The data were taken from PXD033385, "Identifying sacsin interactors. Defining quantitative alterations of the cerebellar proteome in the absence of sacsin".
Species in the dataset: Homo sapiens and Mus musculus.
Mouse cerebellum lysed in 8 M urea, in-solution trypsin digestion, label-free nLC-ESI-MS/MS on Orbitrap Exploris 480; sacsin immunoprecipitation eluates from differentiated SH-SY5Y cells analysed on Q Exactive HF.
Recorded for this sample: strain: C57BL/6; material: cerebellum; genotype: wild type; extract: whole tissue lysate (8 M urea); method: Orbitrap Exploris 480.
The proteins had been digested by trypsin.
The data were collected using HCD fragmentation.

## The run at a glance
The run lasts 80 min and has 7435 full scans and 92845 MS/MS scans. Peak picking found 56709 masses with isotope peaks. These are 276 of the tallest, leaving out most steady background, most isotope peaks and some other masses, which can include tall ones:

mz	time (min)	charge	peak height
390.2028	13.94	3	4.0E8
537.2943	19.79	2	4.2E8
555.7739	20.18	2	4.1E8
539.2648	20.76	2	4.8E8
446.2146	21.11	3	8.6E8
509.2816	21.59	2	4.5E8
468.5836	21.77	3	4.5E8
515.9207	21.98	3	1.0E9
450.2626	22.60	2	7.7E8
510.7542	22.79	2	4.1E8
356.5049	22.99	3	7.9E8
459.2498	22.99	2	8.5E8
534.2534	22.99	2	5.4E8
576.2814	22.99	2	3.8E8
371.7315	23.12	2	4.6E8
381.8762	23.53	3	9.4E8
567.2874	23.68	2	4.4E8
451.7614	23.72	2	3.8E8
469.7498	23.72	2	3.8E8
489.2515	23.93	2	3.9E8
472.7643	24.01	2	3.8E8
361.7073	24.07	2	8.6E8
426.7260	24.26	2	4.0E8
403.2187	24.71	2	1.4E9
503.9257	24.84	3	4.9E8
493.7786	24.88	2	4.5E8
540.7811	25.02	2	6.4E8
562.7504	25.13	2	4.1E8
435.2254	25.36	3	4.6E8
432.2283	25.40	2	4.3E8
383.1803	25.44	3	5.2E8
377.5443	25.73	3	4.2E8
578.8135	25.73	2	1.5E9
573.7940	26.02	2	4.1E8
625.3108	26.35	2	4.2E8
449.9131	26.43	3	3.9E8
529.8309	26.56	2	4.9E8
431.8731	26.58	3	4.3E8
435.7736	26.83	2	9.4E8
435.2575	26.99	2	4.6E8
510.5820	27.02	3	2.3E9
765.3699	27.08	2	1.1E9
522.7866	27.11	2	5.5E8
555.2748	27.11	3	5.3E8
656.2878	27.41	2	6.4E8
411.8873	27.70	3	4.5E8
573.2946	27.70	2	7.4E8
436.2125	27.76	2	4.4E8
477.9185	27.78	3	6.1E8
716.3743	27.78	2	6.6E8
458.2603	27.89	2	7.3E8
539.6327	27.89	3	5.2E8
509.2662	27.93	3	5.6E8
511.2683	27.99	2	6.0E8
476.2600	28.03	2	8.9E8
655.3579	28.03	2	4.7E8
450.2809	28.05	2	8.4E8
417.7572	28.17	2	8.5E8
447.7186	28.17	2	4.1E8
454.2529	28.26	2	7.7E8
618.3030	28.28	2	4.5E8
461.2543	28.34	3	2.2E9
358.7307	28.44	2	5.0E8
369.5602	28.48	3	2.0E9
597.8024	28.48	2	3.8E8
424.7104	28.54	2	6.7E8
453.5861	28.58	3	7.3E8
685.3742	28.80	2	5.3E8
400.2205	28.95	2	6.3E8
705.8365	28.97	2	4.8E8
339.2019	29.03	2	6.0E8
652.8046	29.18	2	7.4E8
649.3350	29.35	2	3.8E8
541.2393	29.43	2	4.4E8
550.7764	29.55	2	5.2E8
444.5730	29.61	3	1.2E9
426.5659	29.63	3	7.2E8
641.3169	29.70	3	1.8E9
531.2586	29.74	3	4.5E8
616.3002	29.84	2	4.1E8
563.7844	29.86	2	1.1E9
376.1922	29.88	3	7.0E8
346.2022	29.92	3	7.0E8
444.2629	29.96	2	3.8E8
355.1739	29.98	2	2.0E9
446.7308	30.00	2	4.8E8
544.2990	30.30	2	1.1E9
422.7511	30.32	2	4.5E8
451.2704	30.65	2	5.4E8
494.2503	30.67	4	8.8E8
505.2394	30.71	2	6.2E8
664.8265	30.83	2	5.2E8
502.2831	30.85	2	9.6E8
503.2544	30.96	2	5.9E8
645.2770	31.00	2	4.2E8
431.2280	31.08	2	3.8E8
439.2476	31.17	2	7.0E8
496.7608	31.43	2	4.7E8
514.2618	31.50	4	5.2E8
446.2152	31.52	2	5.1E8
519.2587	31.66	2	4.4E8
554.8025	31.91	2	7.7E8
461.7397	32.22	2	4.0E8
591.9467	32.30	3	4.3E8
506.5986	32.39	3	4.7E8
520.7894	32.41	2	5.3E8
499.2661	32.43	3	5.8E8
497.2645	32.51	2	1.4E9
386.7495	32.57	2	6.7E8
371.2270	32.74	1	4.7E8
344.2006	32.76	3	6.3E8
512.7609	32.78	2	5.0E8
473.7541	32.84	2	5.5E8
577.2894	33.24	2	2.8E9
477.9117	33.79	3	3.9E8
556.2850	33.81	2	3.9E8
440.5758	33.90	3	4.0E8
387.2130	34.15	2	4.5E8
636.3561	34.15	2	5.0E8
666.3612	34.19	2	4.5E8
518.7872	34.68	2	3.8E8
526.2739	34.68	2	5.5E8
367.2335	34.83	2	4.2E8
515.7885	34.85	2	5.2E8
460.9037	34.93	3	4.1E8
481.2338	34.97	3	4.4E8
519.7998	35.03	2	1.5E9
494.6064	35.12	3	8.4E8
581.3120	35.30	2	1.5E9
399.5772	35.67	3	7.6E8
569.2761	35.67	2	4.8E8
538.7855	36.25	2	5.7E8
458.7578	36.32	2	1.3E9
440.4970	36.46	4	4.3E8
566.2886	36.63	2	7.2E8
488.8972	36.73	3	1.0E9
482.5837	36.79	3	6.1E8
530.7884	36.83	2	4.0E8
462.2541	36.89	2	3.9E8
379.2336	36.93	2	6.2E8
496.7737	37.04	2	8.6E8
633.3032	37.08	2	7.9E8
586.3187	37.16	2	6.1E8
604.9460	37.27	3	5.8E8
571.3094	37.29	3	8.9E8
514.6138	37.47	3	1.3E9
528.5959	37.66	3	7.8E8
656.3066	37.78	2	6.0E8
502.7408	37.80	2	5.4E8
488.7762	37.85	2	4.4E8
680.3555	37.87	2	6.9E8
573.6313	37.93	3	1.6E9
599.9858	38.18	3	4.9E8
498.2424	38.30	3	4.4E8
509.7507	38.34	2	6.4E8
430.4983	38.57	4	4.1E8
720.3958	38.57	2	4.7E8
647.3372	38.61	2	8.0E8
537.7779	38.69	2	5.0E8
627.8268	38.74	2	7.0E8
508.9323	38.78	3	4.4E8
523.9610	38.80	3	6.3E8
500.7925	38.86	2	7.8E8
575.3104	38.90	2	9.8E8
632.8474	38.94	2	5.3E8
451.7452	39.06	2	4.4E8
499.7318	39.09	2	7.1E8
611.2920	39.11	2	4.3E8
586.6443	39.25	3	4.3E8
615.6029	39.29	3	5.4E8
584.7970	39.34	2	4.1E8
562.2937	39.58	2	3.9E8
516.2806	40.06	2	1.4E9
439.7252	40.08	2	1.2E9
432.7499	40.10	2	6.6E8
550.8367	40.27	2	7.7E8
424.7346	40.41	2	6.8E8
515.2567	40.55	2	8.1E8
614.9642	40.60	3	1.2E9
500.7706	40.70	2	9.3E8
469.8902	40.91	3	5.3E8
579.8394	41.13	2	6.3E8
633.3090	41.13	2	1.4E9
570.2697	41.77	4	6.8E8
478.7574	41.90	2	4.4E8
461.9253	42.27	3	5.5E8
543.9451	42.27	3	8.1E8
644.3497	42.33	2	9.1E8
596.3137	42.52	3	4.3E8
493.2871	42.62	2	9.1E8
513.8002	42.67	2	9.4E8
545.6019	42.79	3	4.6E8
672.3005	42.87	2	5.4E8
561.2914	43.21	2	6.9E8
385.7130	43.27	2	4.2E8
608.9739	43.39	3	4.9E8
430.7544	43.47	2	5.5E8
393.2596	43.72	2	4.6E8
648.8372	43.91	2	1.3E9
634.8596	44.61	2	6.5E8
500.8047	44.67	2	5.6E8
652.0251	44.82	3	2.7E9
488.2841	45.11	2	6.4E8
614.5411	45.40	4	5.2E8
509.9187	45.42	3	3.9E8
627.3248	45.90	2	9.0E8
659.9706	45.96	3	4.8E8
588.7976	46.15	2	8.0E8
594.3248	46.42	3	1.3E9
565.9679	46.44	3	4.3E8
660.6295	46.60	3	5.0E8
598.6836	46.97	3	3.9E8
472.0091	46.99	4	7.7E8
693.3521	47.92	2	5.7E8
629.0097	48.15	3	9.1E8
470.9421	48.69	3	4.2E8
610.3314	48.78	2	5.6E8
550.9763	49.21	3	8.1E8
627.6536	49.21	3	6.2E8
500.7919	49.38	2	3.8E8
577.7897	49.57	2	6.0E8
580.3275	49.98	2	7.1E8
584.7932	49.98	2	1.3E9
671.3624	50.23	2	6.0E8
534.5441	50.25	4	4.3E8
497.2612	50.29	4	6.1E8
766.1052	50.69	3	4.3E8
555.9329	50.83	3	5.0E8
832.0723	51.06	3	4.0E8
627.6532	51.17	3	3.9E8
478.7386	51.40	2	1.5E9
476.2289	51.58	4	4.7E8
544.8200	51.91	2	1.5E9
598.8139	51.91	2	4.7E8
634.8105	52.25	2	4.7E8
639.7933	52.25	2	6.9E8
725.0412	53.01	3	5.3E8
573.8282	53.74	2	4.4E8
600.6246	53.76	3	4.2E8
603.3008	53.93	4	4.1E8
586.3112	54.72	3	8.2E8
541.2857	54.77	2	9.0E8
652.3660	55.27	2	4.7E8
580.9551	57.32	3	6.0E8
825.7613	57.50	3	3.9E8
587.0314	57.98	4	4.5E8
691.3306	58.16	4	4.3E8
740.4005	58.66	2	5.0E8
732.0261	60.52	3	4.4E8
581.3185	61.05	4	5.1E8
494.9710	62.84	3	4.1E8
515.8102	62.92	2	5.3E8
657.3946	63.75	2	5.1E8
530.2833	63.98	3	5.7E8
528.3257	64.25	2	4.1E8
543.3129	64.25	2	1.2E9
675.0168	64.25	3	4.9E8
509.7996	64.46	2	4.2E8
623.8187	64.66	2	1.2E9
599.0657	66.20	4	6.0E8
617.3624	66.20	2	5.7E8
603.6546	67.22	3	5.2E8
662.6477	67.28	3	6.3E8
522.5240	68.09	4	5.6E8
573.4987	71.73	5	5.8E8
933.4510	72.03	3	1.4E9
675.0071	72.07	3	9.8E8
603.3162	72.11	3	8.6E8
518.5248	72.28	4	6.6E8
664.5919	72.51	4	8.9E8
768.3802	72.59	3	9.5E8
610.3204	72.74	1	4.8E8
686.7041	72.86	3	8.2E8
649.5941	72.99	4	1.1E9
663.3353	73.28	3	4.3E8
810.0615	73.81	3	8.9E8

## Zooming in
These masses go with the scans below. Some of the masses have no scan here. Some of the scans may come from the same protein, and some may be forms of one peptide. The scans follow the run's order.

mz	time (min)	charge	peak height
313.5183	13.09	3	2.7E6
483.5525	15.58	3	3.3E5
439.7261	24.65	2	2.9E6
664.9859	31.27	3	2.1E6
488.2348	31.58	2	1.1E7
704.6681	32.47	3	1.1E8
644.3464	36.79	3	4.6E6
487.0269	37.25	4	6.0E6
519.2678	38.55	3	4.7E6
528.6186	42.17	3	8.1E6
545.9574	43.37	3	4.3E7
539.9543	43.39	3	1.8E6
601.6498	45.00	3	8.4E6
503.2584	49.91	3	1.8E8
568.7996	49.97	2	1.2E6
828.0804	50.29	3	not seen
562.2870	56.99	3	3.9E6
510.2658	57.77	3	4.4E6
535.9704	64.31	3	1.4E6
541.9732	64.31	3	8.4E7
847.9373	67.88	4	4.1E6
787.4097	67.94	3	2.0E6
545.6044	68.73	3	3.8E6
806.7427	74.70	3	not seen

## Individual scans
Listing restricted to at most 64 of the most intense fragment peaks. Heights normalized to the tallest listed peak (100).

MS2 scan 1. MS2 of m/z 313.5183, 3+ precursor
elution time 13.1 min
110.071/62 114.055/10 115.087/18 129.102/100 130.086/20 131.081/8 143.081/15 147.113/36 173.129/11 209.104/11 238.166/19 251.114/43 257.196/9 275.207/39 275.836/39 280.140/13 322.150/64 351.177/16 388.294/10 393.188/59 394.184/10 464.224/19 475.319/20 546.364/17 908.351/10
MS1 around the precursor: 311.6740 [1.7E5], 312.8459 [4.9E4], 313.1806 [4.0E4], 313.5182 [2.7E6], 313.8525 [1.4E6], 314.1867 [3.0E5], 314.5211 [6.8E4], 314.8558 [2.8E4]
Peptide call: (ac)-AHAAASIKK, firm, 99%
Fragment annotation:
y1 +K: 147.11
y2 +K: 275.21
y3 +I: 388.29
y4 +S: 475.32
y4(2+): 238.17
y5 +A: 546.36
y8(3+) +HAA: 275.84
b1 +(ac)-A: 114.06
b2 +H: 251.11
b3 +A: 322.15
b4 +A: 393.19
b5 +A: 464.22
y1-H2O: 129.10
y1-NH3: 130.09
y2-H2O: 257.20
int(AA-CO): 115.09
int(AA): 143.08
int(HA): 209.10
int(HAA): 280.14
int(HAAA): 351.18
imm. H: 110.07

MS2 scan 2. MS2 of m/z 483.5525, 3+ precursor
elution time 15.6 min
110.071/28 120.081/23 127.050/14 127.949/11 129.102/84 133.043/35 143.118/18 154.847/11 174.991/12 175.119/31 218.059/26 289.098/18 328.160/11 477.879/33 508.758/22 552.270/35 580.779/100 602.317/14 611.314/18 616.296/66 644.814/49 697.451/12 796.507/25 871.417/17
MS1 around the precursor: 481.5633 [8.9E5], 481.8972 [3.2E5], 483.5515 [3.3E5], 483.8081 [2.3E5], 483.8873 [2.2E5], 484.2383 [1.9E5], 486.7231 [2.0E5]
Peptide call: C(cam)GAGSGAGGERWQR, good, 90%
Fragment annotation:
y1 +R: 175.12
y9(2+): 508.76
y10(2+) +S: 552.27
y11(2+) +G: 580.78
y12(2+) +A: 616.30
y13(2+) +G: 644.81
b2 +C(cam)G: 218.06
b3 +A: 289.10
y7-NH3: 871.42
a1: 133.04
prec-NH3(3+): 477.88

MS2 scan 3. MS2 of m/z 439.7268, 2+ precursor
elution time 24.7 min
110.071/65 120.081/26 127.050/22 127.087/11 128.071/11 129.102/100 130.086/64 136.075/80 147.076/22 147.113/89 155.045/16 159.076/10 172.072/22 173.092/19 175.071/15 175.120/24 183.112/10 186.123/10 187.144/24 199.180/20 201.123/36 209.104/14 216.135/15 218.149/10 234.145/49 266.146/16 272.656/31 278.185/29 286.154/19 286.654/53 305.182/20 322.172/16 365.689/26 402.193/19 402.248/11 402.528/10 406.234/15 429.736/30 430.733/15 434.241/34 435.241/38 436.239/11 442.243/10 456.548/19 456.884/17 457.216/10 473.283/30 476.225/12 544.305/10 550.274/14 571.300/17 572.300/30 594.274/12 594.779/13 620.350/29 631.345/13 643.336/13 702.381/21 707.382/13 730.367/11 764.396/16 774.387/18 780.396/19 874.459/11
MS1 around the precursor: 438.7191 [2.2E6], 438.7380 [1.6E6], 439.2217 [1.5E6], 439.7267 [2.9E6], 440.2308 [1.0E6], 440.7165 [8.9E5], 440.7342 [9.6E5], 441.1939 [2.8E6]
Peptide call: NGSFANLR, good, 90%
Fragment annotation:
y1 +R: 175.12
y3 +NL: 402.25
y4 +A: 473.28
y5 +F: 620.35
y6 +S: 707.38
y7 +G: 764.40
b2 +NG: 172.07
b2-NH3: 155.05
imm. F: 120.08

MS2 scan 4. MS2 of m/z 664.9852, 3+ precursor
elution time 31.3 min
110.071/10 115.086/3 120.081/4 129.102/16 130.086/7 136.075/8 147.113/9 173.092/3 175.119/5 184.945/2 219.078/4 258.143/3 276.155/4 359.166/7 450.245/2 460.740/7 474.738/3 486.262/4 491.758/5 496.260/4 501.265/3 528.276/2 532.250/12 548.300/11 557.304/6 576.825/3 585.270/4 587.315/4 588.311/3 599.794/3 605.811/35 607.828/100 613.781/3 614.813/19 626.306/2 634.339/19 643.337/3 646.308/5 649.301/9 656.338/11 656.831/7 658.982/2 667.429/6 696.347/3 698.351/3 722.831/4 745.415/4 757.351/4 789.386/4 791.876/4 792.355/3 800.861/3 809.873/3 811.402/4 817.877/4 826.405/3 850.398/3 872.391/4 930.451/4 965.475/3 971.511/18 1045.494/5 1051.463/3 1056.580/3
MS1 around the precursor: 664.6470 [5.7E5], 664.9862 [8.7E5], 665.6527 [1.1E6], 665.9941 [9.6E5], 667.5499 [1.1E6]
Peptide call: IYRYQSHDYAFSSVEK, firm, 99%
Fragment annotation:
y1 +K: 147.11
y2 +E: 276.16
y6: 696.35
y8 +YA: 930.45
y9 +D: 1045.49
b6: 811.40
b7(2+) +H: 474.74
b8(2+) +D: 532.25
b9(2+) +Y: 613.78
b10(2+) +A: 649.30
b11(2+) +F: 722.83
b13(2+) +SS: 809.87
y1-H2O: 129.10
y1-NH3: 130.09
y2-H2O: 258.14
b12-H2O(2+): 757.35
b13-H2O(2+): 800.86
b14-H2O(2+): 850.40
prec-H2O(3+): 658.98
imm. H: 110.07
imm. F: 120.08
imm. Y: 136.08

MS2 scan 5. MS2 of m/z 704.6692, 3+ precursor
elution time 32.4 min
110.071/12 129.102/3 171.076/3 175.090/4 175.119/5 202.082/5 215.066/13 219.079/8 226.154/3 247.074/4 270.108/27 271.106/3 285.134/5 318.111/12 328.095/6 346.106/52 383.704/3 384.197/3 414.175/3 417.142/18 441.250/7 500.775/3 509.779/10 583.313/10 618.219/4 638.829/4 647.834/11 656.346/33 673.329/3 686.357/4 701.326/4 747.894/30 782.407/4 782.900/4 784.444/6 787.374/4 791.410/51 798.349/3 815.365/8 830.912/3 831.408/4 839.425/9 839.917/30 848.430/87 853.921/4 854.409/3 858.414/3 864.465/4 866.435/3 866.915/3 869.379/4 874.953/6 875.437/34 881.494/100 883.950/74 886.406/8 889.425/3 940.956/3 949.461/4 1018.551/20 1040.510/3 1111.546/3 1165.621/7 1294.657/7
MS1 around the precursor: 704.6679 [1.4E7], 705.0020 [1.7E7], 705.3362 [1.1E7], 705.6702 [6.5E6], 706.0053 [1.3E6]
Peptide call: (ac)-GDMANSSIEFHPKPQQQR, firm, 99%
Fragment annotation:
y1 +R: 175.12
y5: 656.35
y6 +K: 784.44
y7 +P: 881.49
y7(2+): 441.25
y8 +H: 1018.55
y8(2+): 509.78
y9 +F: 1165.62
y9(2+): 583.31
y10 +E: 1294.66
y10(2+): 647.83
y12(2+) +SI: 747.89
y13(2+) +S: 791.41
y14(2+) +N: 848.43
y15(2+) +A: 883.95
y16(2+) +M: 949.46
b2 +(ac)-GD: 215.07
b3 +M: 346.11
b4 +A: 417.14
b6 +NS: 618.22
y7-NH3: 864.47
y10-H2O(2+): 638.83
y13-H2O(2+): 782.41
y13-NH3(2+): 782.90
y14-H2O(2+): 839.43
y14-NH3(2+): 839.92
y15-NH3(2+): 875.44
y16-NH3(2+): 940.96
b3-H2O: 328.10
a3: 318.11
int(NS): 202.08
int(DM-CO): 219.08
int(PK): 226.15
int(DM): 247.07
int(FH): 285.13
int(EFH): 414.18
imm. H: 110.07

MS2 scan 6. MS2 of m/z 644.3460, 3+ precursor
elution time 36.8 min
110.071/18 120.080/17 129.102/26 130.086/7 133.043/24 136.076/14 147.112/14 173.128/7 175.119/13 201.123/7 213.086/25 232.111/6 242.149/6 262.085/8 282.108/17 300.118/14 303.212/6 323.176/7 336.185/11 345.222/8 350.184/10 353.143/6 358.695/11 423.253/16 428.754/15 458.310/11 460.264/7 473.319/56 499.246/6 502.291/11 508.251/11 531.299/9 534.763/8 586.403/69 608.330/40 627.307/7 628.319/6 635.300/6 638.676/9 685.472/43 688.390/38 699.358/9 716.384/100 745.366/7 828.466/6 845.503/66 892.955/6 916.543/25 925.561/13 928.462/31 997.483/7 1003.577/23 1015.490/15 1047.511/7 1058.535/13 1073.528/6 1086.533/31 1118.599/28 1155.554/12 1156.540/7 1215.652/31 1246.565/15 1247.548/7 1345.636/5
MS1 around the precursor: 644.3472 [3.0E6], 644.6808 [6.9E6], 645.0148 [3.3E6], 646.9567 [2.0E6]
Peptide call: GRVFANAPDSAC(cam)VIGLRK, firm, 99%
Fragment annotation:
y1 +K: 147.11
y2 +R: 303.21
y4 +GL: 473.32
y5 +I: 586.40
y6 +V: 685.47
y7 +C(cam): 845.50
y7(2+): 423.25
y8 +A: 916.54
y9 +S: 1003.58
y9(2+): 502.29
y10 +D: 1118.60
y11 +P: 1215.65
y11(2+): 608.33
b4: 460.26
b5 +A: 531.30
b6(2+) +N: 323.18
b7 +A: 716.38
b7(2+): 358.70
b9 +PD: 928.46
b10 +S: 1015.49
b10(2+): 508.25
b11 +A: 1086.53
b12 +C(cam): 1246.57
b13 +V: 1345.64
b17(2+): 892.96
y1-H2O: 129.10
y1-NH3: 130.09
y7-NH3: 828.47
b6-NH3: 628.32
b7-NH3: 699.36
b7-NH3(2+): 350.18
b10-H2O: 997.48
b10-H2O(2+): 499.25
b11-H2O(2+): 534.76
a7: 688.39
a11: 1058.54
prec-NH3(3+): 638.68
int(PD): 213.09
int(PDS-H2O): 282.11
int(PDS): 300.12
imm. F: 120.08
imm. C(cam): 133.04

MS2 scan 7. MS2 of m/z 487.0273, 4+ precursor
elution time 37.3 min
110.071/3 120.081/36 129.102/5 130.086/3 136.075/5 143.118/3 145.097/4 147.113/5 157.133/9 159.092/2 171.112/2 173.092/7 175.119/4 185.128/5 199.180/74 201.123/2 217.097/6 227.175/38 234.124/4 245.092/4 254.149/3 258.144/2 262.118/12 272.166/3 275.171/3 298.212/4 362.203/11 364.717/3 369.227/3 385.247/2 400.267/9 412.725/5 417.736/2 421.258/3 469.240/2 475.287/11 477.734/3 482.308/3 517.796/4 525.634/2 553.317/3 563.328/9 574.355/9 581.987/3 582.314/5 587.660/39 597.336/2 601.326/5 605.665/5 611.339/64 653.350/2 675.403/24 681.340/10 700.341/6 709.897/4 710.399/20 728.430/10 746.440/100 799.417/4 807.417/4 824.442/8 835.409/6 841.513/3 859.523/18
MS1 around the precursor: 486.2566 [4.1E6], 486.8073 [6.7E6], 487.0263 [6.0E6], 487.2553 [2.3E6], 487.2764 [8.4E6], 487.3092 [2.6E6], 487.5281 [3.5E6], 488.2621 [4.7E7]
Peptide call: IAWRLEAASLAHRPTPR, firm, 99%
Fragment annotation:
y1 +R: 175.12
y7(2+): 417.74
y9(2+) +SL: 517.80
y10(2+) +A: 553.32
y12(2+) +EA: 653.35
y13(2+) +L: 709.90
y14(3+) +R: 525.63
y15(3+) +W: 587.66
y16(3+) +A: 611.34
b2 +IA: 185.13
a2: 157.13
imm. H: 110.07
imm. W: 159.09
Probable co-eluting peptide: LLATVLSQK (2+), giving y1 147.11, b2 227.18, y2 275.17, b3 298.21, y3 362.20, y4 475.29, y5 574.36, y6 675.40, y7 746.44, y8 859.52

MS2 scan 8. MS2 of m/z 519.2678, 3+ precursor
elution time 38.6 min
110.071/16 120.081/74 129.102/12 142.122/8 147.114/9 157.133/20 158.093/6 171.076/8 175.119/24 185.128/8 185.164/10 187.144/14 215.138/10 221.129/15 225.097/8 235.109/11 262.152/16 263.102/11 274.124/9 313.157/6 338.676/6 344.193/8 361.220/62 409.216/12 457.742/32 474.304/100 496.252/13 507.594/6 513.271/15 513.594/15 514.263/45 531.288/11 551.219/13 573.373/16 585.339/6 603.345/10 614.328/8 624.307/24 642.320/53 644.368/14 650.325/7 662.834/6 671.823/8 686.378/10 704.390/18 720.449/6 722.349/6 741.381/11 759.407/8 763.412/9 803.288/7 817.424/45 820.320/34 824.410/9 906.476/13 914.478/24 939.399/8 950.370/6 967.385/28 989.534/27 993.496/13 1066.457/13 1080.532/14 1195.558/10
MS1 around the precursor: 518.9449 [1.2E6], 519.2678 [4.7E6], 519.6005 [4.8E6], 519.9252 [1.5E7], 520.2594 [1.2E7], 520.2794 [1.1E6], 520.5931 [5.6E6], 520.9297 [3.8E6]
Peptide call: ERLDQPMT(-h2o)EIVSR, fair, 80%
Fragment annotation:
y1 +R: 175.12
y2 +S: 262.15
y3 +V: 361.22
y4 +I: 474.30
y5 +E: 603.35
y6 +T(-h2o): 686.38
y7 +M: 817.42
y7(2+): 409.22
y8 +P: 914.48
y8(2+): 457.74
b4: 514.26
b5 +Q: 642.32
y1-NH3: 158.09
y3-NH3: 344.19
y5-H2O: 585.34
b4-H2O: 496.25
b5-H2O: 624.31
b6-NH3: 722.35
a5: 614.33
prec-H2O(3+): 513.27
prec-NH3(3+): 513.59

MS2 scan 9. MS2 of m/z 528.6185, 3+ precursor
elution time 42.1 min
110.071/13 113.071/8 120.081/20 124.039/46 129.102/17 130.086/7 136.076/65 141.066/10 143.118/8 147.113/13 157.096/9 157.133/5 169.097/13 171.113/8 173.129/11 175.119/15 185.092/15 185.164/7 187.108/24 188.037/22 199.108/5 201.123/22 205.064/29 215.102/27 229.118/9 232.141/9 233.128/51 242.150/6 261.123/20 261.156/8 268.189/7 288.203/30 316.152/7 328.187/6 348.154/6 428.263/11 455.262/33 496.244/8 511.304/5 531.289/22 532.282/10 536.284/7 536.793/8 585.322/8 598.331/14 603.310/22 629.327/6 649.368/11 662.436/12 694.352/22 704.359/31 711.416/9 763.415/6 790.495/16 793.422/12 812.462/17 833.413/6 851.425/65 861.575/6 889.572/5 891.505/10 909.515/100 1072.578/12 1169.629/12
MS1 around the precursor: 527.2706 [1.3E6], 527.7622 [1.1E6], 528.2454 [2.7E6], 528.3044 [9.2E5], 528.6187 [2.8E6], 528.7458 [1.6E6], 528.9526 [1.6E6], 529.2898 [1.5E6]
Peptide call: VDLSPYPTISHINK, firm, 99%
Fragment annotation:
y1 +K: 147.11
y2 +N: 261.16
y4 +HI: 511.30
y5 +S: 598.33
y6 +I: 711.42
y7 +T: 812.46
y8 +P: 909.52
y8(2+): 455.26
y9 +Y: 1072.58
y9(2+): 536.79
y10 +P: 1169.63
y10(2+): 585.32
b2 +VD: 215.10
b3 +L: 328.19
y1-H2O: 129.10
y1-NH3: 130.09
y8-H2O: 891.51
a2: 187.11
int(DLS): 316.15
int(SPY): 348.15
int(PTISH): 536.28
int(PTISHI): 649.37
imm. H: 110.07
imm. Y: 136.08

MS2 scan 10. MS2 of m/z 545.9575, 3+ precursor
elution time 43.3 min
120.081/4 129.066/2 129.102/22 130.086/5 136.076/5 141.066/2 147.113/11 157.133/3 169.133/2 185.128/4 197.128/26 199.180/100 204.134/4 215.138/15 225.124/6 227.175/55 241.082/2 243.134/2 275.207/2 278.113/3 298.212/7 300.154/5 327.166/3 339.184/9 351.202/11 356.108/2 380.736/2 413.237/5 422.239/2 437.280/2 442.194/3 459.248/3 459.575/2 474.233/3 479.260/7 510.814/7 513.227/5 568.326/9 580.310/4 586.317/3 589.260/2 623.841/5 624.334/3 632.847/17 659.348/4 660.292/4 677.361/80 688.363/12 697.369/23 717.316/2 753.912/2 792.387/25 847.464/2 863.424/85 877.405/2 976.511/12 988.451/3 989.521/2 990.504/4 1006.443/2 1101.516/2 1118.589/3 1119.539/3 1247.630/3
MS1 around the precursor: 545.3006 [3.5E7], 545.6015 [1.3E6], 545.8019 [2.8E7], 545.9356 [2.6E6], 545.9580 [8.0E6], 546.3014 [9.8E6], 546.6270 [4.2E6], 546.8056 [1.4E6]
Peptide call: ELEEDFIRSELKK, firm, 99%
Fragment annotation:
y1 +K: 147.11
y2 +K: 275.21
y6(2+): 380.74
y7(2+) +I: 437.28
y8(2+) +F: 510.81
y9(2+) +D: 568.33
y10(2+) +E: 632.85
y11(2+) +E: 697.37
y12(2+) +L: 753.91
b2 +EL: 243.13
b9: 1119.54
y1-H2O: 129.10
y1-NH3: 130.09
y10-H2O(2+): 623.84
y10-NH3(2+): 624.33
y11-H2O(2+): 688.36
b2-H2O: 225.12
b9-H2O: 1101.52
a2: 215.14
imm. F: 120.08
Probable co-eluting peptide: LLADPTGAFGK (2+), giving y2 204.13, b2 227.18, b3 298.21, y3 351.20, b4 413.24, y4 422.24, y5 479.26, y6 580.31, y7 677.36, y8 792.39, y9 863.42, y10 976.51

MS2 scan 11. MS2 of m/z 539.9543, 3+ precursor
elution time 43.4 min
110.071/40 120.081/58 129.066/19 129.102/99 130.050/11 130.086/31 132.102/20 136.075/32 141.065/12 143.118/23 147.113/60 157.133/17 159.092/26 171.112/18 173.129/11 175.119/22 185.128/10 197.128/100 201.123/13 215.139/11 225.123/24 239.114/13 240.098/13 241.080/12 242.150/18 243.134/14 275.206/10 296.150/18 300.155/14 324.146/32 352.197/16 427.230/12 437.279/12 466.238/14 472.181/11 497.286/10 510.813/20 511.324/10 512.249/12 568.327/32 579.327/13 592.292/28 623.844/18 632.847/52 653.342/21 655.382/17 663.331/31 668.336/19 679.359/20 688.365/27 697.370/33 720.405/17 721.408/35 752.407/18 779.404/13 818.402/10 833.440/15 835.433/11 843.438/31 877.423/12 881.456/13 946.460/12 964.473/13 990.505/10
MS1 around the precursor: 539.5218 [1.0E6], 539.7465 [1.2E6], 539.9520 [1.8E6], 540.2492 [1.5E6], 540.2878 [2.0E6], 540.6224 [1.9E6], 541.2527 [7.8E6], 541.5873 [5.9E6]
Against scan 10, this peptide measures about 18.01 Da lighter. Recurring here: scan 10's b2, y1, y2, y7(2+), y8(2+), y9(2+) and y10(2+). Moved by the same mass, divided by the ion's charge: scan 10's y11(2+) to 688.37.
Peptide call: ELE(-h2o)EDFIRSELKK, tentative, 60%; alternatively ELEE(-h2o)DFIRSELKK, speculative, 25%
The site of the modification is ambiguous.
Fragment annotation (first sequence):
y1 +K: 147.11
y2 +K: 275.21
y7(2+): 437.28
y8(2+) +F: 510.81
y9(2+) +D: 568.33
y10(2+) +E: 632.85
y11(2+) +E(-h2o): 688.37
b2 +EL: 243.13
y1-H2O: 129.10
y1-NH3: 130.09
y10-H2O(2+): 623.84
y11-H2O(2+): 679.36
b2-H2O: 225.12
a2: 215.14
imm. F: 120.08

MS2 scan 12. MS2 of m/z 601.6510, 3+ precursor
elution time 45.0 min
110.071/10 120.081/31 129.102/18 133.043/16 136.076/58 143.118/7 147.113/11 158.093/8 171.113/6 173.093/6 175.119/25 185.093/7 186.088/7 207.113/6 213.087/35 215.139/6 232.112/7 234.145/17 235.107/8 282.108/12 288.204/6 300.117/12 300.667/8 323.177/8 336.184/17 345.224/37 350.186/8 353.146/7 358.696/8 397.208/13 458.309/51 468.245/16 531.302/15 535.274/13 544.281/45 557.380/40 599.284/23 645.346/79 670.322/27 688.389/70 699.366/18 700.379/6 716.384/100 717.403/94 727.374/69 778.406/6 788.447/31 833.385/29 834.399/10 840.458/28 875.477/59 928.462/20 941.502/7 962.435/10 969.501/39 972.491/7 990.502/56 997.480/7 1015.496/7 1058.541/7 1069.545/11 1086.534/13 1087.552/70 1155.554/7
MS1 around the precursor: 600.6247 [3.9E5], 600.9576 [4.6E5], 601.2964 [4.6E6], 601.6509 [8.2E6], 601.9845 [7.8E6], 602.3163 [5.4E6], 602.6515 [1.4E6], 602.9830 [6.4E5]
Relative to scan 6, this peptide measures about 128.09 Da lighter. The peaks in common include that scan's b5, b6(2+), b7, b7(2+), b9, b10 and b11. Shifted by that mass: scan 6's y5 to 458.31 (y4 here), y6 to 557.38 (y5 here), y7 to 717.40 (y6 here), y8 to 788.45 (y7 here), y9 to 875.48 (y8 here).
Peptide call: GRVFANAPDSAC(cam)VIGLR, firm, 99%
Fragment annotation:
y1 +R: 175.12
y2 +L: 288.20
y3 +G: 345.22
y4 +I: 458.31
y5 +V: 557.38
y6 +C(cam): 717.40
y7 +A: 788.45
y8 +S: 875.48
y9 +D: 990.50
y10 +P: 1087.55
y10(2+): 544.28
b5: 531.30
b6 +N: 645.35
b6(2+): 323.18
b7 +A: 716.38
b7(2+): 358.70
b9 +PD: 928.46
b10 +S: 1015.50
b11 +A: 1086.53
y1-NH3: 158.09
y6-NH3: 700.38
y9-H2O: 972.49
y10-H2O: 1069.55
y10-H2O(2+): 535.27
b7-NH3(2+): 350.19
b10-H2O: 997.48
a7: 688.39
a11: 1058.54
int(IG-CO): 143.12
int(IG): 171.11
int(PD-CO): 185.09
int(AN): 186.09
int(PD): 213.09
int(PDS-H2O): 282.11
int(PDS): 300.12
imm. F: 120.08
imm. C(cam): 133.04

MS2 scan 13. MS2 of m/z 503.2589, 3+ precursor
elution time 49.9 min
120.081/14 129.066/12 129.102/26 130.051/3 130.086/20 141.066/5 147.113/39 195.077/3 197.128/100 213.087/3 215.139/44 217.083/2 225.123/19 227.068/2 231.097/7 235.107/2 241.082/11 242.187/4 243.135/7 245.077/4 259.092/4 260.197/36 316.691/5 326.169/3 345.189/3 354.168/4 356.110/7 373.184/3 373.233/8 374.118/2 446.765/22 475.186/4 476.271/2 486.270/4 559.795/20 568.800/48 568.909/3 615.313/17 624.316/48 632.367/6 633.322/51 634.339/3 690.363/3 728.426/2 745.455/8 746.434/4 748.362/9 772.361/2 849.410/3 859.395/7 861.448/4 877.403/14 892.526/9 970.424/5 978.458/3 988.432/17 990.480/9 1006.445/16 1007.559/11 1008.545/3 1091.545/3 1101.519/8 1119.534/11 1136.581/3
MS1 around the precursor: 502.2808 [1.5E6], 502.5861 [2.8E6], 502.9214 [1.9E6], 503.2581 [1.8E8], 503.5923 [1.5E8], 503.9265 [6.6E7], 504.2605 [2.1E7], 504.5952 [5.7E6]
Compared with scan 10, this peptide measures about 128.10 Da lighter. Recurring here: scan 10's b2, b9 and y1. Shifted by that mass, divided by the ion's charge: scan 10's y6(2+) to 316.69 (y5(2+) here), y7(2+) to 373.23 (y6(2+) here), y8(2+) to 446.77 (y7(2+) here), y10(2+) to 568.80 (y9(2+) here), y11(2+) to 633.32 (y10(2+) here).
Peptide call: ELEEDFIRSELK, firm, 99%
Fragment annotation:
y1 +K: 147.11
y2 +L: 260.20
y4 +SE: 476.27
y5 +R: 632.37
y5(2+): 316.69
y6 +I: 745.46
y6(2+): 373.23
y7 +F: 892.53
y7(2+): 446.77
y8 +D: 1007.56
y9 +E: 1136.58
y9(2+): 568.80
y10(2+) +E: 633.32
b2 +EL: 243.14
b9: 1119.53
y1-H2O: 129.10
y1-NH3: 130.09
y2-H2O: 242.19
y6-NH3: 728.43
y9-H2O(2+): 559.80
y10-H2O(2+): 624.32
b2-H2O: 225.12
b3-H2O: 354.17
b9-H2O: 1101.52
a2: 215.14
int(SE): 217.08
int(ED-H2O): 227.07
int(EE-CO): 231.10
int(EE-H2O): 241.08
int(ED): 245.08
int(EE): 259.09
int(EED-H2O): 356.11
int(RSE): 373.18
int(EED): 374.12
int(IRSE): 486.27
imm. F: 120.08

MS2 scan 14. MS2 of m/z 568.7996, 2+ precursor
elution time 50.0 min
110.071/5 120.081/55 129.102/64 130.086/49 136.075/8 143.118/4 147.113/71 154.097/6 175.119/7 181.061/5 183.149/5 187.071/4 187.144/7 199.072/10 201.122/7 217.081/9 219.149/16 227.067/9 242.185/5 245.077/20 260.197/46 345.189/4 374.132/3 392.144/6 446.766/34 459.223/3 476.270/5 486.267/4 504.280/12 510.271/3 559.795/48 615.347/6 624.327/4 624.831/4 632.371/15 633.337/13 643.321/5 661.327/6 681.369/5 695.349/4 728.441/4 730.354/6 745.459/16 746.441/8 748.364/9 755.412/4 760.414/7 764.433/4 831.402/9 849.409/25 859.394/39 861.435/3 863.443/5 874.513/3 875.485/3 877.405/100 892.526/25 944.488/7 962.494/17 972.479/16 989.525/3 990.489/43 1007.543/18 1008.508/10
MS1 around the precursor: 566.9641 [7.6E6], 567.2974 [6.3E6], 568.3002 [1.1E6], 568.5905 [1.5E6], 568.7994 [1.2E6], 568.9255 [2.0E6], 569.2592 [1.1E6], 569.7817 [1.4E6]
Against scan 13, the neutral mass is about 371.17 Da lighter. The peaks in common include that scan's y1, y2, y4, y5, y6, y7, y7(2+) and y8. Moved by the same mass: that scan's b9 to 748.36 (b6 here).
Peptide call: EDFIRSELK, firm, 99%
Fragment annotation:
y1 +K: 147.11
y2 +L: 260.20
y4 +SE: 476.27
y5 +R: 632.37
y6 +I: 745.46
y7 +F: 892.53
y7(2+): 446.77
y8 +D: 1007.54
y8(2+): 504.28
b2 +ED: 245.08
b3 +F: 392.14
b5 +IR: 661.33
b6 +S: 748.36
b7 +E: 877.41
b8 +L: 990.49
y1-H2O: 129.10
y1-NH3: 130.09
y2-H2O: 242.19
y5-NH3: 615.35
y7-H2O: 874.51
b2-H2O: 227.07
b3-H2O: 374.13
b5-H2O: 643.32
b6-H2O: 730.35
b7-H2O: 859.39
b8-H2O: 972.48
a2: 217.08
a5: 633.34
a7: 849.41
a8: 962.49
prec-H2O(2+): 559.80
int(IRSE): 486.27
imm. F: 120.08

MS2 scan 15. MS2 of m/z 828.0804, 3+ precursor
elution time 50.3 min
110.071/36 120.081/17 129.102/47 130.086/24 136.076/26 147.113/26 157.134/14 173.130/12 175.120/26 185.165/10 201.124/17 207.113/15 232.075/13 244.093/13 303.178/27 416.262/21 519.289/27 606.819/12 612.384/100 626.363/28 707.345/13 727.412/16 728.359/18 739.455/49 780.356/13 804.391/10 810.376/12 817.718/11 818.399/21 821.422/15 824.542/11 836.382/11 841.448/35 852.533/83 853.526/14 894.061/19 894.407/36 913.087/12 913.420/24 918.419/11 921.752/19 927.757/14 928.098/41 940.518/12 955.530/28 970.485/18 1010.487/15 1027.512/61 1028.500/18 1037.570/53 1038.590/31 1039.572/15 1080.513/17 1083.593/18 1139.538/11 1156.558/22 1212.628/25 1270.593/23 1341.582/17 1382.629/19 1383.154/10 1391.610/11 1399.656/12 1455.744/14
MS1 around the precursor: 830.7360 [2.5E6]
Peptide call: LRNIELICQENEGENDPVLQR, firm, 99%
Fragment annotation:
y1 +R: 175.12
y2 +Q: 303.18
y3 +L: 416.26
y5 +PV: 612.38
y6 +D: 727.41
y7 +N: 841.45
y8 +E: 970.49
y9 +G: 1027.51
y10 +E: 1156.56
y11 +N: 1270.59
y12 +E: 1399.66
b5: 626.36
b6 +L: 739.46
b7 +I: 852.53
b8 +C: 955.53
b9 +Q: 1083.59
b10 +E: 1212.63
b10(2+): 606.82
b12 +NE: 1455.74
b12(2+): 728.36
y9-NH3: 1010.49
y10-NH3: 1139.54
y12-NH3: 1382.63
int(CQ): 232.08
int(EN): 244.09

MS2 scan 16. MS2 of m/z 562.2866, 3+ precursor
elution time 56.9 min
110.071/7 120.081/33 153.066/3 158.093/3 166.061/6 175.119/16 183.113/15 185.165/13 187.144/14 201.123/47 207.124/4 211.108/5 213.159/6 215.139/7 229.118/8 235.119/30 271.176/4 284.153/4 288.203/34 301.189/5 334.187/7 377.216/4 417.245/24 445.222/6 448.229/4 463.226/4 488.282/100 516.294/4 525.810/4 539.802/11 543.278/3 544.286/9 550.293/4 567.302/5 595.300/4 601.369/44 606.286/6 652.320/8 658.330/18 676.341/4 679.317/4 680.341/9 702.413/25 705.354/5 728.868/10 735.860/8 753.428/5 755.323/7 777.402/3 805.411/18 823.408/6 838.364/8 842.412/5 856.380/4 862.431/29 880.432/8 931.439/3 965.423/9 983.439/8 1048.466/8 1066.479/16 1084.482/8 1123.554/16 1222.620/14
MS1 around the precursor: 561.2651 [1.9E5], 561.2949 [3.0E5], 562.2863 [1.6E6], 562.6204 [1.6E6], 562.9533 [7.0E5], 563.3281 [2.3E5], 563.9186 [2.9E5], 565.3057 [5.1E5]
Peptide call: EVPHVGGFGCTLAELR, firm, 99%
Fragment annotation:
y1 +R: 175.12
y2 +L: 288.20
y3 +E: 417.25
y4 +A: 488.28
y5 +L: 601.37
y5(2+): 301.19
y6 +T: 702.41
y7 +C: 805.41
y8 +G: 862.43
y11 +GGF: 1123.55
y12 +V: 1222.62
y13(2+) +H: 680.34
y14(2+) +P: 728.87
b2 +EV: 229.12
b4 +PH: 463.23
b7 +VGG: 676.34
b8 +F: 823.41
b9 +G: 880.43
b10 +C: 983.44
b11 +T: 1084.48
y1-NH3: 158.09
y2-NH3: 271.18
b2-H2O: 211.11
b4-H2O: 445.22
b5-H2O: 544.29
b7-H2O: 658.33
b10-H2O: 965.42
b11-H2O: 1066.48
a2: 201.12
int(TL-CO): 187.14
int(PH-CO): 207.12
int(TL): 215.14
int(PH): 235.12
int(VPH): 334.19
int(PHVGG): 448.23
int(PHVGGF): 595.30
imm. H: 110.07
imm. F: 120.08

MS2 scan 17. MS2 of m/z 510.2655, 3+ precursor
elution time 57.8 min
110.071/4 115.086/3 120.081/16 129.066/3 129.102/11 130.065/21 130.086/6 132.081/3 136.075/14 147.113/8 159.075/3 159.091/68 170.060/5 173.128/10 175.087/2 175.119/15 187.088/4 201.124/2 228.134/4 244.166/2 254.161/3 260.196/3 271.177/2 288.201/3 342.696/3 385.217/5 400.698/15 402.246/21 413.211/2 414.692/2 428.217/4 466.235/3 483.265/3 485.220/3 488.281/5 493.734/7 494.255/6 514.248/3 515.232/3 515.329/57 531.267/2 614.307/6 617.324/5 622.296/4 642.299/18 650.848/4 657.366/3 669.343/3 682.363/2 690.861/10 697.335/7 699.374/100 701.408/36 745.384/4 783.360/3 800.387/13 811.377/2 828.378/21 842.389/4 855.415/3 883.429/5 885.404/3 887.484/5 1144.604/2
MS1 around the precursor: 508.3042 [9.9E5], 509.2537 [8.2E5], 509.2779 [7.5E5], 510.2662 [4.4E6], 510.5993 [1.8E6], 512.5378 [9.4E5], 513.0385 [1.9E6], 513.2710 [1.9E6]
Peptide call: MPREQWWLNLR, firm, 99%
Fragment annotation:
y1 +R: 175.12
y2 +L: 288.20
y3 +N: 402.25
y4 +L: 515.33
y5 +W: 701.41
y6 +W: 887.48
y8 +EQ: 1144.60
y9(2+) +R: 650.85
y10(2+) +P: 699.37
b4: 514.25
b5 +Q: 642.30
b6 +W: 828.38
b6(2+): 414.69
y2-NH3: 271.18
y3-NH3: 385.22
y5-NH3(2+): 342.70
y10-NH3(2+): 690.86
a5: 614.31
a6: 800.39
int(LN): 228.13
int(PR): 254.16
imm. W: 159.09

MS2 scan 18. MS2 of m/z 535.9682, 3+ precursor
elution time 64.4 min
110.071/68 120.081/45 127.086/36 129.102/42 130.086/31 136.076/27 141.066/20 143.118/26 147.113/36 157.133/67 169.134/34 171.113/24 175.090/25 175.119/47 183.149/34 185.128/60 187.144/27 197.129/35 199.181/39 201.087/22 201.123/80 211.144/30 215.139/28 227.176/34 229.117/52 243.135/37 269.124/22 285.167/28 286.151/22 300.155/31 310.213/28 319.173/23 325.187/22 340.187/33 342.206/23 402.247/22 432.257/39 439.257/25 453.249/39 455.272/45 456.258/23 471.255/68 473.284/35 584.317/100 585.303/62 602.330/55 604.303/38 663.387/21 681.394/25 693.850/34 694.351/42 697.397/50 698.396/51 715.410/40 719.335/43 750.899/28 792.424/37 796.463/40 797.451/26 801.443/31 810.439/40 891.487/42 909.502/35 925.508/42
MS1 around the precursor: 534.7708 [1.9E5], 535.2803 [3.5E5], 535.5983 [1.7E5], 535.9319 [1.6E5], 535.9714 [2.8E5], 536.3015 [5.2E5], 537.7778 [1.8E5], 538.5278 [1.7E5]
Peptide call: LAGTQPLEVLE(-h2o)AVQR, fair, 65%; alternatively LAGTQPLE(-h2o)VLEAVQR, speculative, 10%
The site of the modification is ambiguous.
Fragment annotation (first sequence):
y1 +R: 175.12
y3 +VQ: 402.25
y4 +A: 473.28
y5 +E(-h2o): 584.32
y6 +L: 697.40
y7 +V: 796.46
y8 +E: 925.51
b2 +LA: 185.13
b5 +GTQ: 471.26
b7 +PL: 681.39
b8 +E: 810.44
b9 +V: 909.50
y2-H2O: 285.17
y2-NH3: 286.15
y4-H2O: 455.27
y4-NH3: 456.26
b4-H2O: 325.19
b5-H2O: 453.25
b7-H2O: 663.39
b8-H2O: 792.42
b9-H2O: 891.49
a2: 157.13
int(PLE): 340.19
int(PLEV): 439.26

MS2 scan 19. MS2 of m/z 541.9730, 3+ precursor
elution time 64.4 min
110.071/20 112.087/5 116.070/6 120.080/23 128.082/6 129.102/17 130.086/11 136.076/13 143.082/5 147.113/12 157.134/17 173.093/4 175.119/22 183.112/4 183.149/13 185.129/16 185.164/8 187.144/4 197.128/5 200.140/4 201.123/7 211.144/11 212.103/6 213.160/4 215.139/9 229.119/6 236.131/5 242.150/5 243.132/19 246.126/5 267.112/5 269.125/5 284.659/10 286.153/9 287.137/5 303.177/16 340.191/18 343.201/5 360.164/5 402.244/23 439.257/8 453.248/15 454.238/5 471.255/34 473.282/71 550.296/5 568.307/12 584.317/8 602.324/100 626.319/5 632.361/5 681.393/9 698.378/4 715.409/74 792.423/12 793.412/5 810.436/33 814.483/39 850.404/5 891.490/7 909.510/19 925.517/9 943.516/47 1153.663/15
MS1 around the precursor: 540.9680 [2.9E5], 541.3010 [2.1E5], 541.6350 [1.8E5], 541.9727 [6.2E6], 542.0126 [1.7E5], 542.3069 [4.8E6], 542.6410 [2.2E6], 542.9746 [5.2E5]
Peptide call: LAGTQPLEVLEAVQR, firm, 99%
Fragment annotation:
y1 +R: 175.12
y2 +Q: 303.18
y3 +V: 402.24
y4 +A: 473.28
y5 +E: 602.32
y6 +L: 715.41
y7 +V: 814.48
y8 +E: 943.52
y10 +PL: 1153.66
b2 +LA: 185.13
b3 +G: 242.15
b4 +T: 343.20
b5 +Q: 471.26
b6 +P: 568.31
b7 +L: 681.39
b8 +E: 810.44
b9 +V: 909.51
y2-NH3: 286.15
y5-H2O: 584.32
y6-NH3: 698.38
y8-H2O: 925.52
y11-H2O(2+): 632.36
b5-H2O: 453.25
b6-H2O: 550.30
b8-H2O: 792.42
b8-NH3: 793.41
b9-H2O: 891.49
a2: 157.13
int(PL-CO): 183.15
int(VL-CO): 185.16
int(EV-CO): 201.12
int(PL): 211.14
int(VL): 213.16
int(LE-CO): 215.14
int(EV): 229.12
int(LE): 243.13
int(GTQ-H2O): 269.13
int(GTQ): 287.14
int(PLEV): 439.26
imm. R-NH3: 112.09

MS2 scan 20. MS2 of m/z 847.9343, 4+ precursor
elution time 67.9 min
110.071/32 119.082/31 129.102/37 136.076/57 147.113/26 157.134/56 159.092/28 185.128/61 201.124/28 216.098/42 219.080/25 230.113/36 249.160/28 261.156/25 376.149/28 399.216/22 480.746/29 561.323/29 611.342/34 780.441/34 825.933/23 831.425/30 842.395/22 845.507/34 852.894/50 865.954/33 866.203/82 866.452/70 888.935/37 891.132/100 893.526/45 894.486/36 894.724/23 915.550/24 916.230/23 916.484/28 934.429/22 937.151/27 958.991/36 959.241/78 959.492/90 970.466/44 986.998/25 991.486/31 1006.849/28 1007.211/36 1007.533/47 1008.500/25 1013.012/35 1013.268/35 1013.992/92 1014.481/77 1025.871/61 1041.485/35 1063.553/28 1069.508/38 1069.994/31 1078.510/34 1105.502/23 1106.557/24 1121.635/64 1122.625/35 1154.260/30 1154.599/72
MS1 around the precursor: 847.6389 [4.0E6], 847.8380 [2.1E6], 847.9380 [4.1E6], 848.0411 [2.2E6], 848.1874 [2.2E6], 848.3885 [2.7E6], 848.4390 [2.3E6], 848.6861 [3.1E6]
Peptide call: IYPHGLVLLDLQSYDSDVQGKQETDSLLNK, good, 90%
Fragment annotation:
y1 +K: 147.11
y2 +N: 261.16
y15(2+): 831.43
y16(2+) +D: 888.94
y17(2+) +Y: 970.47
y18(2+) +S: 1013.99
b7: 780.44
b8 +L: 893.53
b10 +LD: 1121.64
b10(2+): 561.32
y1-H2O: 129.10
y19-NH3(2+): 1069.51
a2: 249.16
imm. H: 110.07
imm. Y: 136.08

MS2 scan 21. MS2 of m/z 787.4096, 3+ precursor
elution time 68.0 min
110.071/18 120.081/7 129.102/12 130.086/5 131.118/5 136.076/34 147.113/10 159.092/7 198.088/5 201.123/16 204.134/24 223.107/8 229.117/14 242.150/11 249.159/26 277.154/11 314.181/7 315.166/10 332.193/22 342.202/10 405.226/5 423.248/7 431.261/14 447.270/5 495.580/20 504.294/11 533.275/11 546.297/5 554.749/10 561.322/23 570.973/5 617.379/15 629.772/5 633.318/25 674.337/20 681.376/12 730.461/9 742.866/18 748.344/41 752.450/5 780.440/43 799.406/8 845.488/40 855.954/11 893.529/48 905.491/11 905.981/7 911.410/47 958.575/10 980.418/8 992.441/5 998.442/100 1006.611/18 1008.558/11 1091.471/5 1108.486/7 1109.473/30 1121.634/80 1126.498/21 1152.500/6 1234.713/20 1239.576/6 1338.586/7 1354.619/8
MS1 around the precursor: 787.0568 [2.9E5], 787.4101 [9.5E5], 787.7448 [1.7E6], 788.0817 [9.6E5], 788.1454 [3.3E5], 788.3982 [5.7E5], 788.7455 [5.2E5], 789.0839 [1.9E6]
Against scan 20, this peptide measures about 1028.50 Da lighter. The peaks in common include that scan's b7, b8, b10, b10(2+) and y1.
Peptide call: IYPHGLVLLDLQSYDSDVQGK, firm, 99%
Fragment annotation:
y1 +K: 147.11
y2 +G: 204.13
y3 +Q: 332.19
y4 +V: 431.26
y6 +SD: 633.32
y7 +D: 748.34
y8 +Y: 911.41
y9 +S: 998.44
y10 +Q: 1126.50
y11 +L: 1239.58
y12 +D: 1354.62
b2 +IY: 277.15
b6: 681.38
b7 +V: 780.44
b8 +L: 893.53
b8(2+): 447.27
b9 +L: 1006.61
b10 +D: 1121.63
b10(2+): 561.32
b11 +L: 1234.71
y1-H2O: 129.10
y1-NH3: 130.09
y3-H2O: 314.18
y3-NH3: 315.17
y9-H2O: 980.42
y10-H2O: 1108.49
y10-NH3: 1109.47
y10-H2O(2+): 554.75
a2: 249.16
a7: 752.45
int(LD-CO): 201.12
int(LD): 229.12
int(LQ): 242.15
int(LLD): 342.20
int(PHGL): 405.23
int(PHGLV): 504.29
int(PHGLVL): 617.38
imm. H: 110.07
imm. Y: 136.08

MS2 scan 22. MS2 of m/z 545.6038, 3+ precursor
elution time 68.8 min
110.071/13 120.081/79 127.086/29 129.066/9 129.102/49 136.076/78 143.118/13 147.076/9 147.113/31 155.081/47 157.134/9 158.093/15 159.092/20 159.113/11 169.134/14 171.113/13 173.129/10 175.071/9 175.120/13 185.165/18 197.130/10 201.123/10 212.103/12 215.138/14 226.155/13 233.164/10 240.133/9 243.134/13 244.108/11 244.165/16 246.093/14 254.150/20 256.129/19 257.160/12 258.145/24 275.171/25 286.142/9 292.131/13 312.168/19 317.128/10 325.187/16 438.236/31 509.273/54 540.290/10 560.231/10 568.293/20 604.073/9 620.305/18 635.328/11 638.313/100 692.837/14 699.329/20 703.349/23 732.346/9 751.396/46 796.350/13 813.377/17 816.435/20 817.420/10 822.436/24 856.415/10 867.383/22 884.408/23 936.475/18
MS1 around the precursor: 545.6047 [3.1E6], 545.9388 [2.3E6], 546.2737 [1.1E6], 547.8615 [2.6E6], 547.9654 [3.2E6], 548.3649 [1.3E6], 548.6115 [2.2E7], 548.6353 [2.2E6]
Peptide call: GPVAGWMNALEAYQK, firm, 99%
Fragment annotation:
y1 +K: 147.11
y2 +Q: 275.17
y3 +Y: 438.24
y4 +A: 509.27
y5 +E: 638.31
y6 +L: 751.40
y7 +A: 822.44
y8 +N: 936.48
b2 +GP: 155.08
b3 +V: 254.15
b4 +A: 325.19
b6 +GW: 568.29
b7 +M: 699.33
b8 +N: 813.38
b9 +A: 884.41
y1-H2O: 129.10
y2-H2O: 257.16
y2-NH3: 258.15
y5-H2O: 620.31
y13-NH3(2+): 732.35
b8-NH3: 796.35
b9-NH3: 867.38
a2: 127.09
a3: 226.16
a6: 540.29
a9: 856.42
int(AG): 129.07
int(VA-CO): 143.12
int(PV-CO): 169.13
int(VA): 171.11
int(PV): 197.13
int(LE-CO): 215.14
int(LE): 243.13
int(GW): 244.11
int(MN): 246.09
int(YQ): 292.13
int(MNA): 317.13
imm. Y: 136.08
imm. W: 159.09

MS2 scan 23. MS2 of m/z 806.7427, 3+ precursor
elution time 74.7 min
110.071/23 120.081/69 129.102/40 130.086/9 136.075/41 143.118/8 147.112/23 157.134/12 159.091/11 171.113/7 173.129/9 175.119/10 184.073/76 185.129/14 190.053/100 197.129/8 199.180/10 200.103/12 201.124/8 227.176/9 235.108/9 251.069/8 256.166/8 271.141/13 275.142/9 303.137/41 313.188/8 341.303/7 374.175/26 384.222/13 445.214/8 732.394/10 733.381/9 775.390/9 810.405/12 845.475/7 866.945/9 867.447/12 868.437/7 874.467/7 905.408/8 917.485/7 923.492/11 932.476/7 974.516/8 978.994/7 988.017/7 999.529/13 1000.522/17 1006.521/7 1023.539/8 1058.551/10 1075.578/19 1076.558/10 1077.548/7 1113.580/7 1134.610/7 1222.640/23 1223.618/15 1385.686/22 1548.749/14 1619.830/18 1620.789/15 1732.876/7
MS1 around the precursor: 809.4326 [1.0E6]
Peptide call: (ac)-M(ox)IAAQLLAYYFTELKDDQVK, firm, 99%
Fragment annotation:
y1 +K: 147.11
y6: 732.39
y7 +L: 845.48
y8 +E: 974.52
y9 +T: 1075.58
y10 +F: 1222.64
y11 +Y: 1385.69
y12 +Y: 1548.75
y13(2+) +A: 810.41
y14 +L: 1732.88
y14(2+): 866.95
y15(2+) +L: 923.49
y18(2+) +AAQ: 1058.55
b1 +(ac)-M(ox): 190.05
b2 +I: 303.14
b3 +A: 374.18
b4 +A: 445.21
y1-H2O: 129.10
y1-NH3: 130.09
y16-NH3(2+): 978.99
a2: 275.14
int(IA-CO): 157.13
int(IA): 185.13
int(LL-CO): 199.18
int(AQ): 200.10
int(LL): 227.18
int(AY): 235.11
int(IAA): 256.17
int(AAQ): 271.14
int(AQL): 313.19
int(IAAQ): 384.22
imm. F: 120.08
imm. Y: 136.08
y14(2+) 13C: 867.45

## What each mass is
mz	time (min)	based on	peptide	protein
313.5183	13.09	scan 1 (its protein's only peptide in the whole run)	(ac)-AHAAASIKK	Ank2 (rests on one peptide)
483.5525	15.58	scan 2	C(cam)GAGSGAGGERWQR	Snta1
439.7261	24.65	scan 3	NGSFANLR	Sms
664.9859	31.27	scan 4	IYRYQSHDYAFSSVEK	Pcyox1
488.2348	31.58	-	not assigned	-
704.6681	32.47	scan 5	(ac)-GDMANSSIEFHPKPQQQR	Atp2b3
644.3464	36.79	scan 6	GRVFANAPDSAC(cam)VIGLRK	Pfkl
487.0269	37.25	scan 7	IAWRLEAASLAHRPTPR	Eef1d (or a close relative)
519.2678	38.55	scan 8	ERLDQPMT(-h2o)EIVSR (uncertain)	Uba1, if the peptide is right
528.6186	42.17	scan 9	VDLSPYPTISHINK	Gstz1
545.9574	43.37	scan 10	ELEEDFIRSELKK	Cotl1
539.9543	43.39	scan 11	ELE(-h2o)EDFIRSELKK (site uncertain)	Cotl1
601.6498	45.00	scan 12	GRVFANAPDSAC(cam)VIGLR	Pfkl
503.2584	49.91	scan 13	ELEEDFIRSELK	Cotl1
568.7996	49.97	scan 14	EDFIRSELK	Cotl1
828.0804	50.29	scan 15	LRNIELICQENEGENDPVLQR	Mapre1
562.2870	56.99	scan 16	EVPHVGGFGCTLAELR	Atp2b3
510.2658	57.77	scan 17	MPREQWWLNLR	Pfkl
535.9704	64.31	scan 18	LAGTQPLEVLE(-h2o)AVQR (uncertain)	Uba1, if the peptide is right
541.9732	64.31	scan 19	LAGTQPLEVLEAVQR	Uba1
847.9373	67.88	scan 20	IYPHGLVLLDLQSYDSDVQGKQETDSLLNK	Sms
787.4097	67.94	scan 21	IYPHGLVLLDLQSYDSDVQGK	Sms
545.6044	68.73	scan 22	GPVAGWMNALEAYQK	Cndp2
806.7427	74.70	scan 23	(ac)-M(ox)IAAQLLAYYFTELKDDQVK	Hk1 (or a close relative)

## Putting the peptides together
- Scans 3, 20 and 21: 3 peptides of Spermine synthase (Sms, P97355). These scans cover residues 55-92 of its 366 residues.
- Scans 5 and 16: 2 peptides of Calcium-transporting ATPase (Atp2b3, Q0VF55). These scans cover residues 2-35 of its 1220 residues.
- Scans 6, 12 and 17: 3 peptides of ATP-dependent 6-phosphofructokinase, liver type (Pfkl, P12382). These scans cover residues 697-714 and 735-745 of its 780 residues.
- Scans 10, 11, 13 and 14: 3 peptides of Coactosin-like protein (Cotl1, Q9CQI6). These scans cover residues 119-131 of its 142 residues.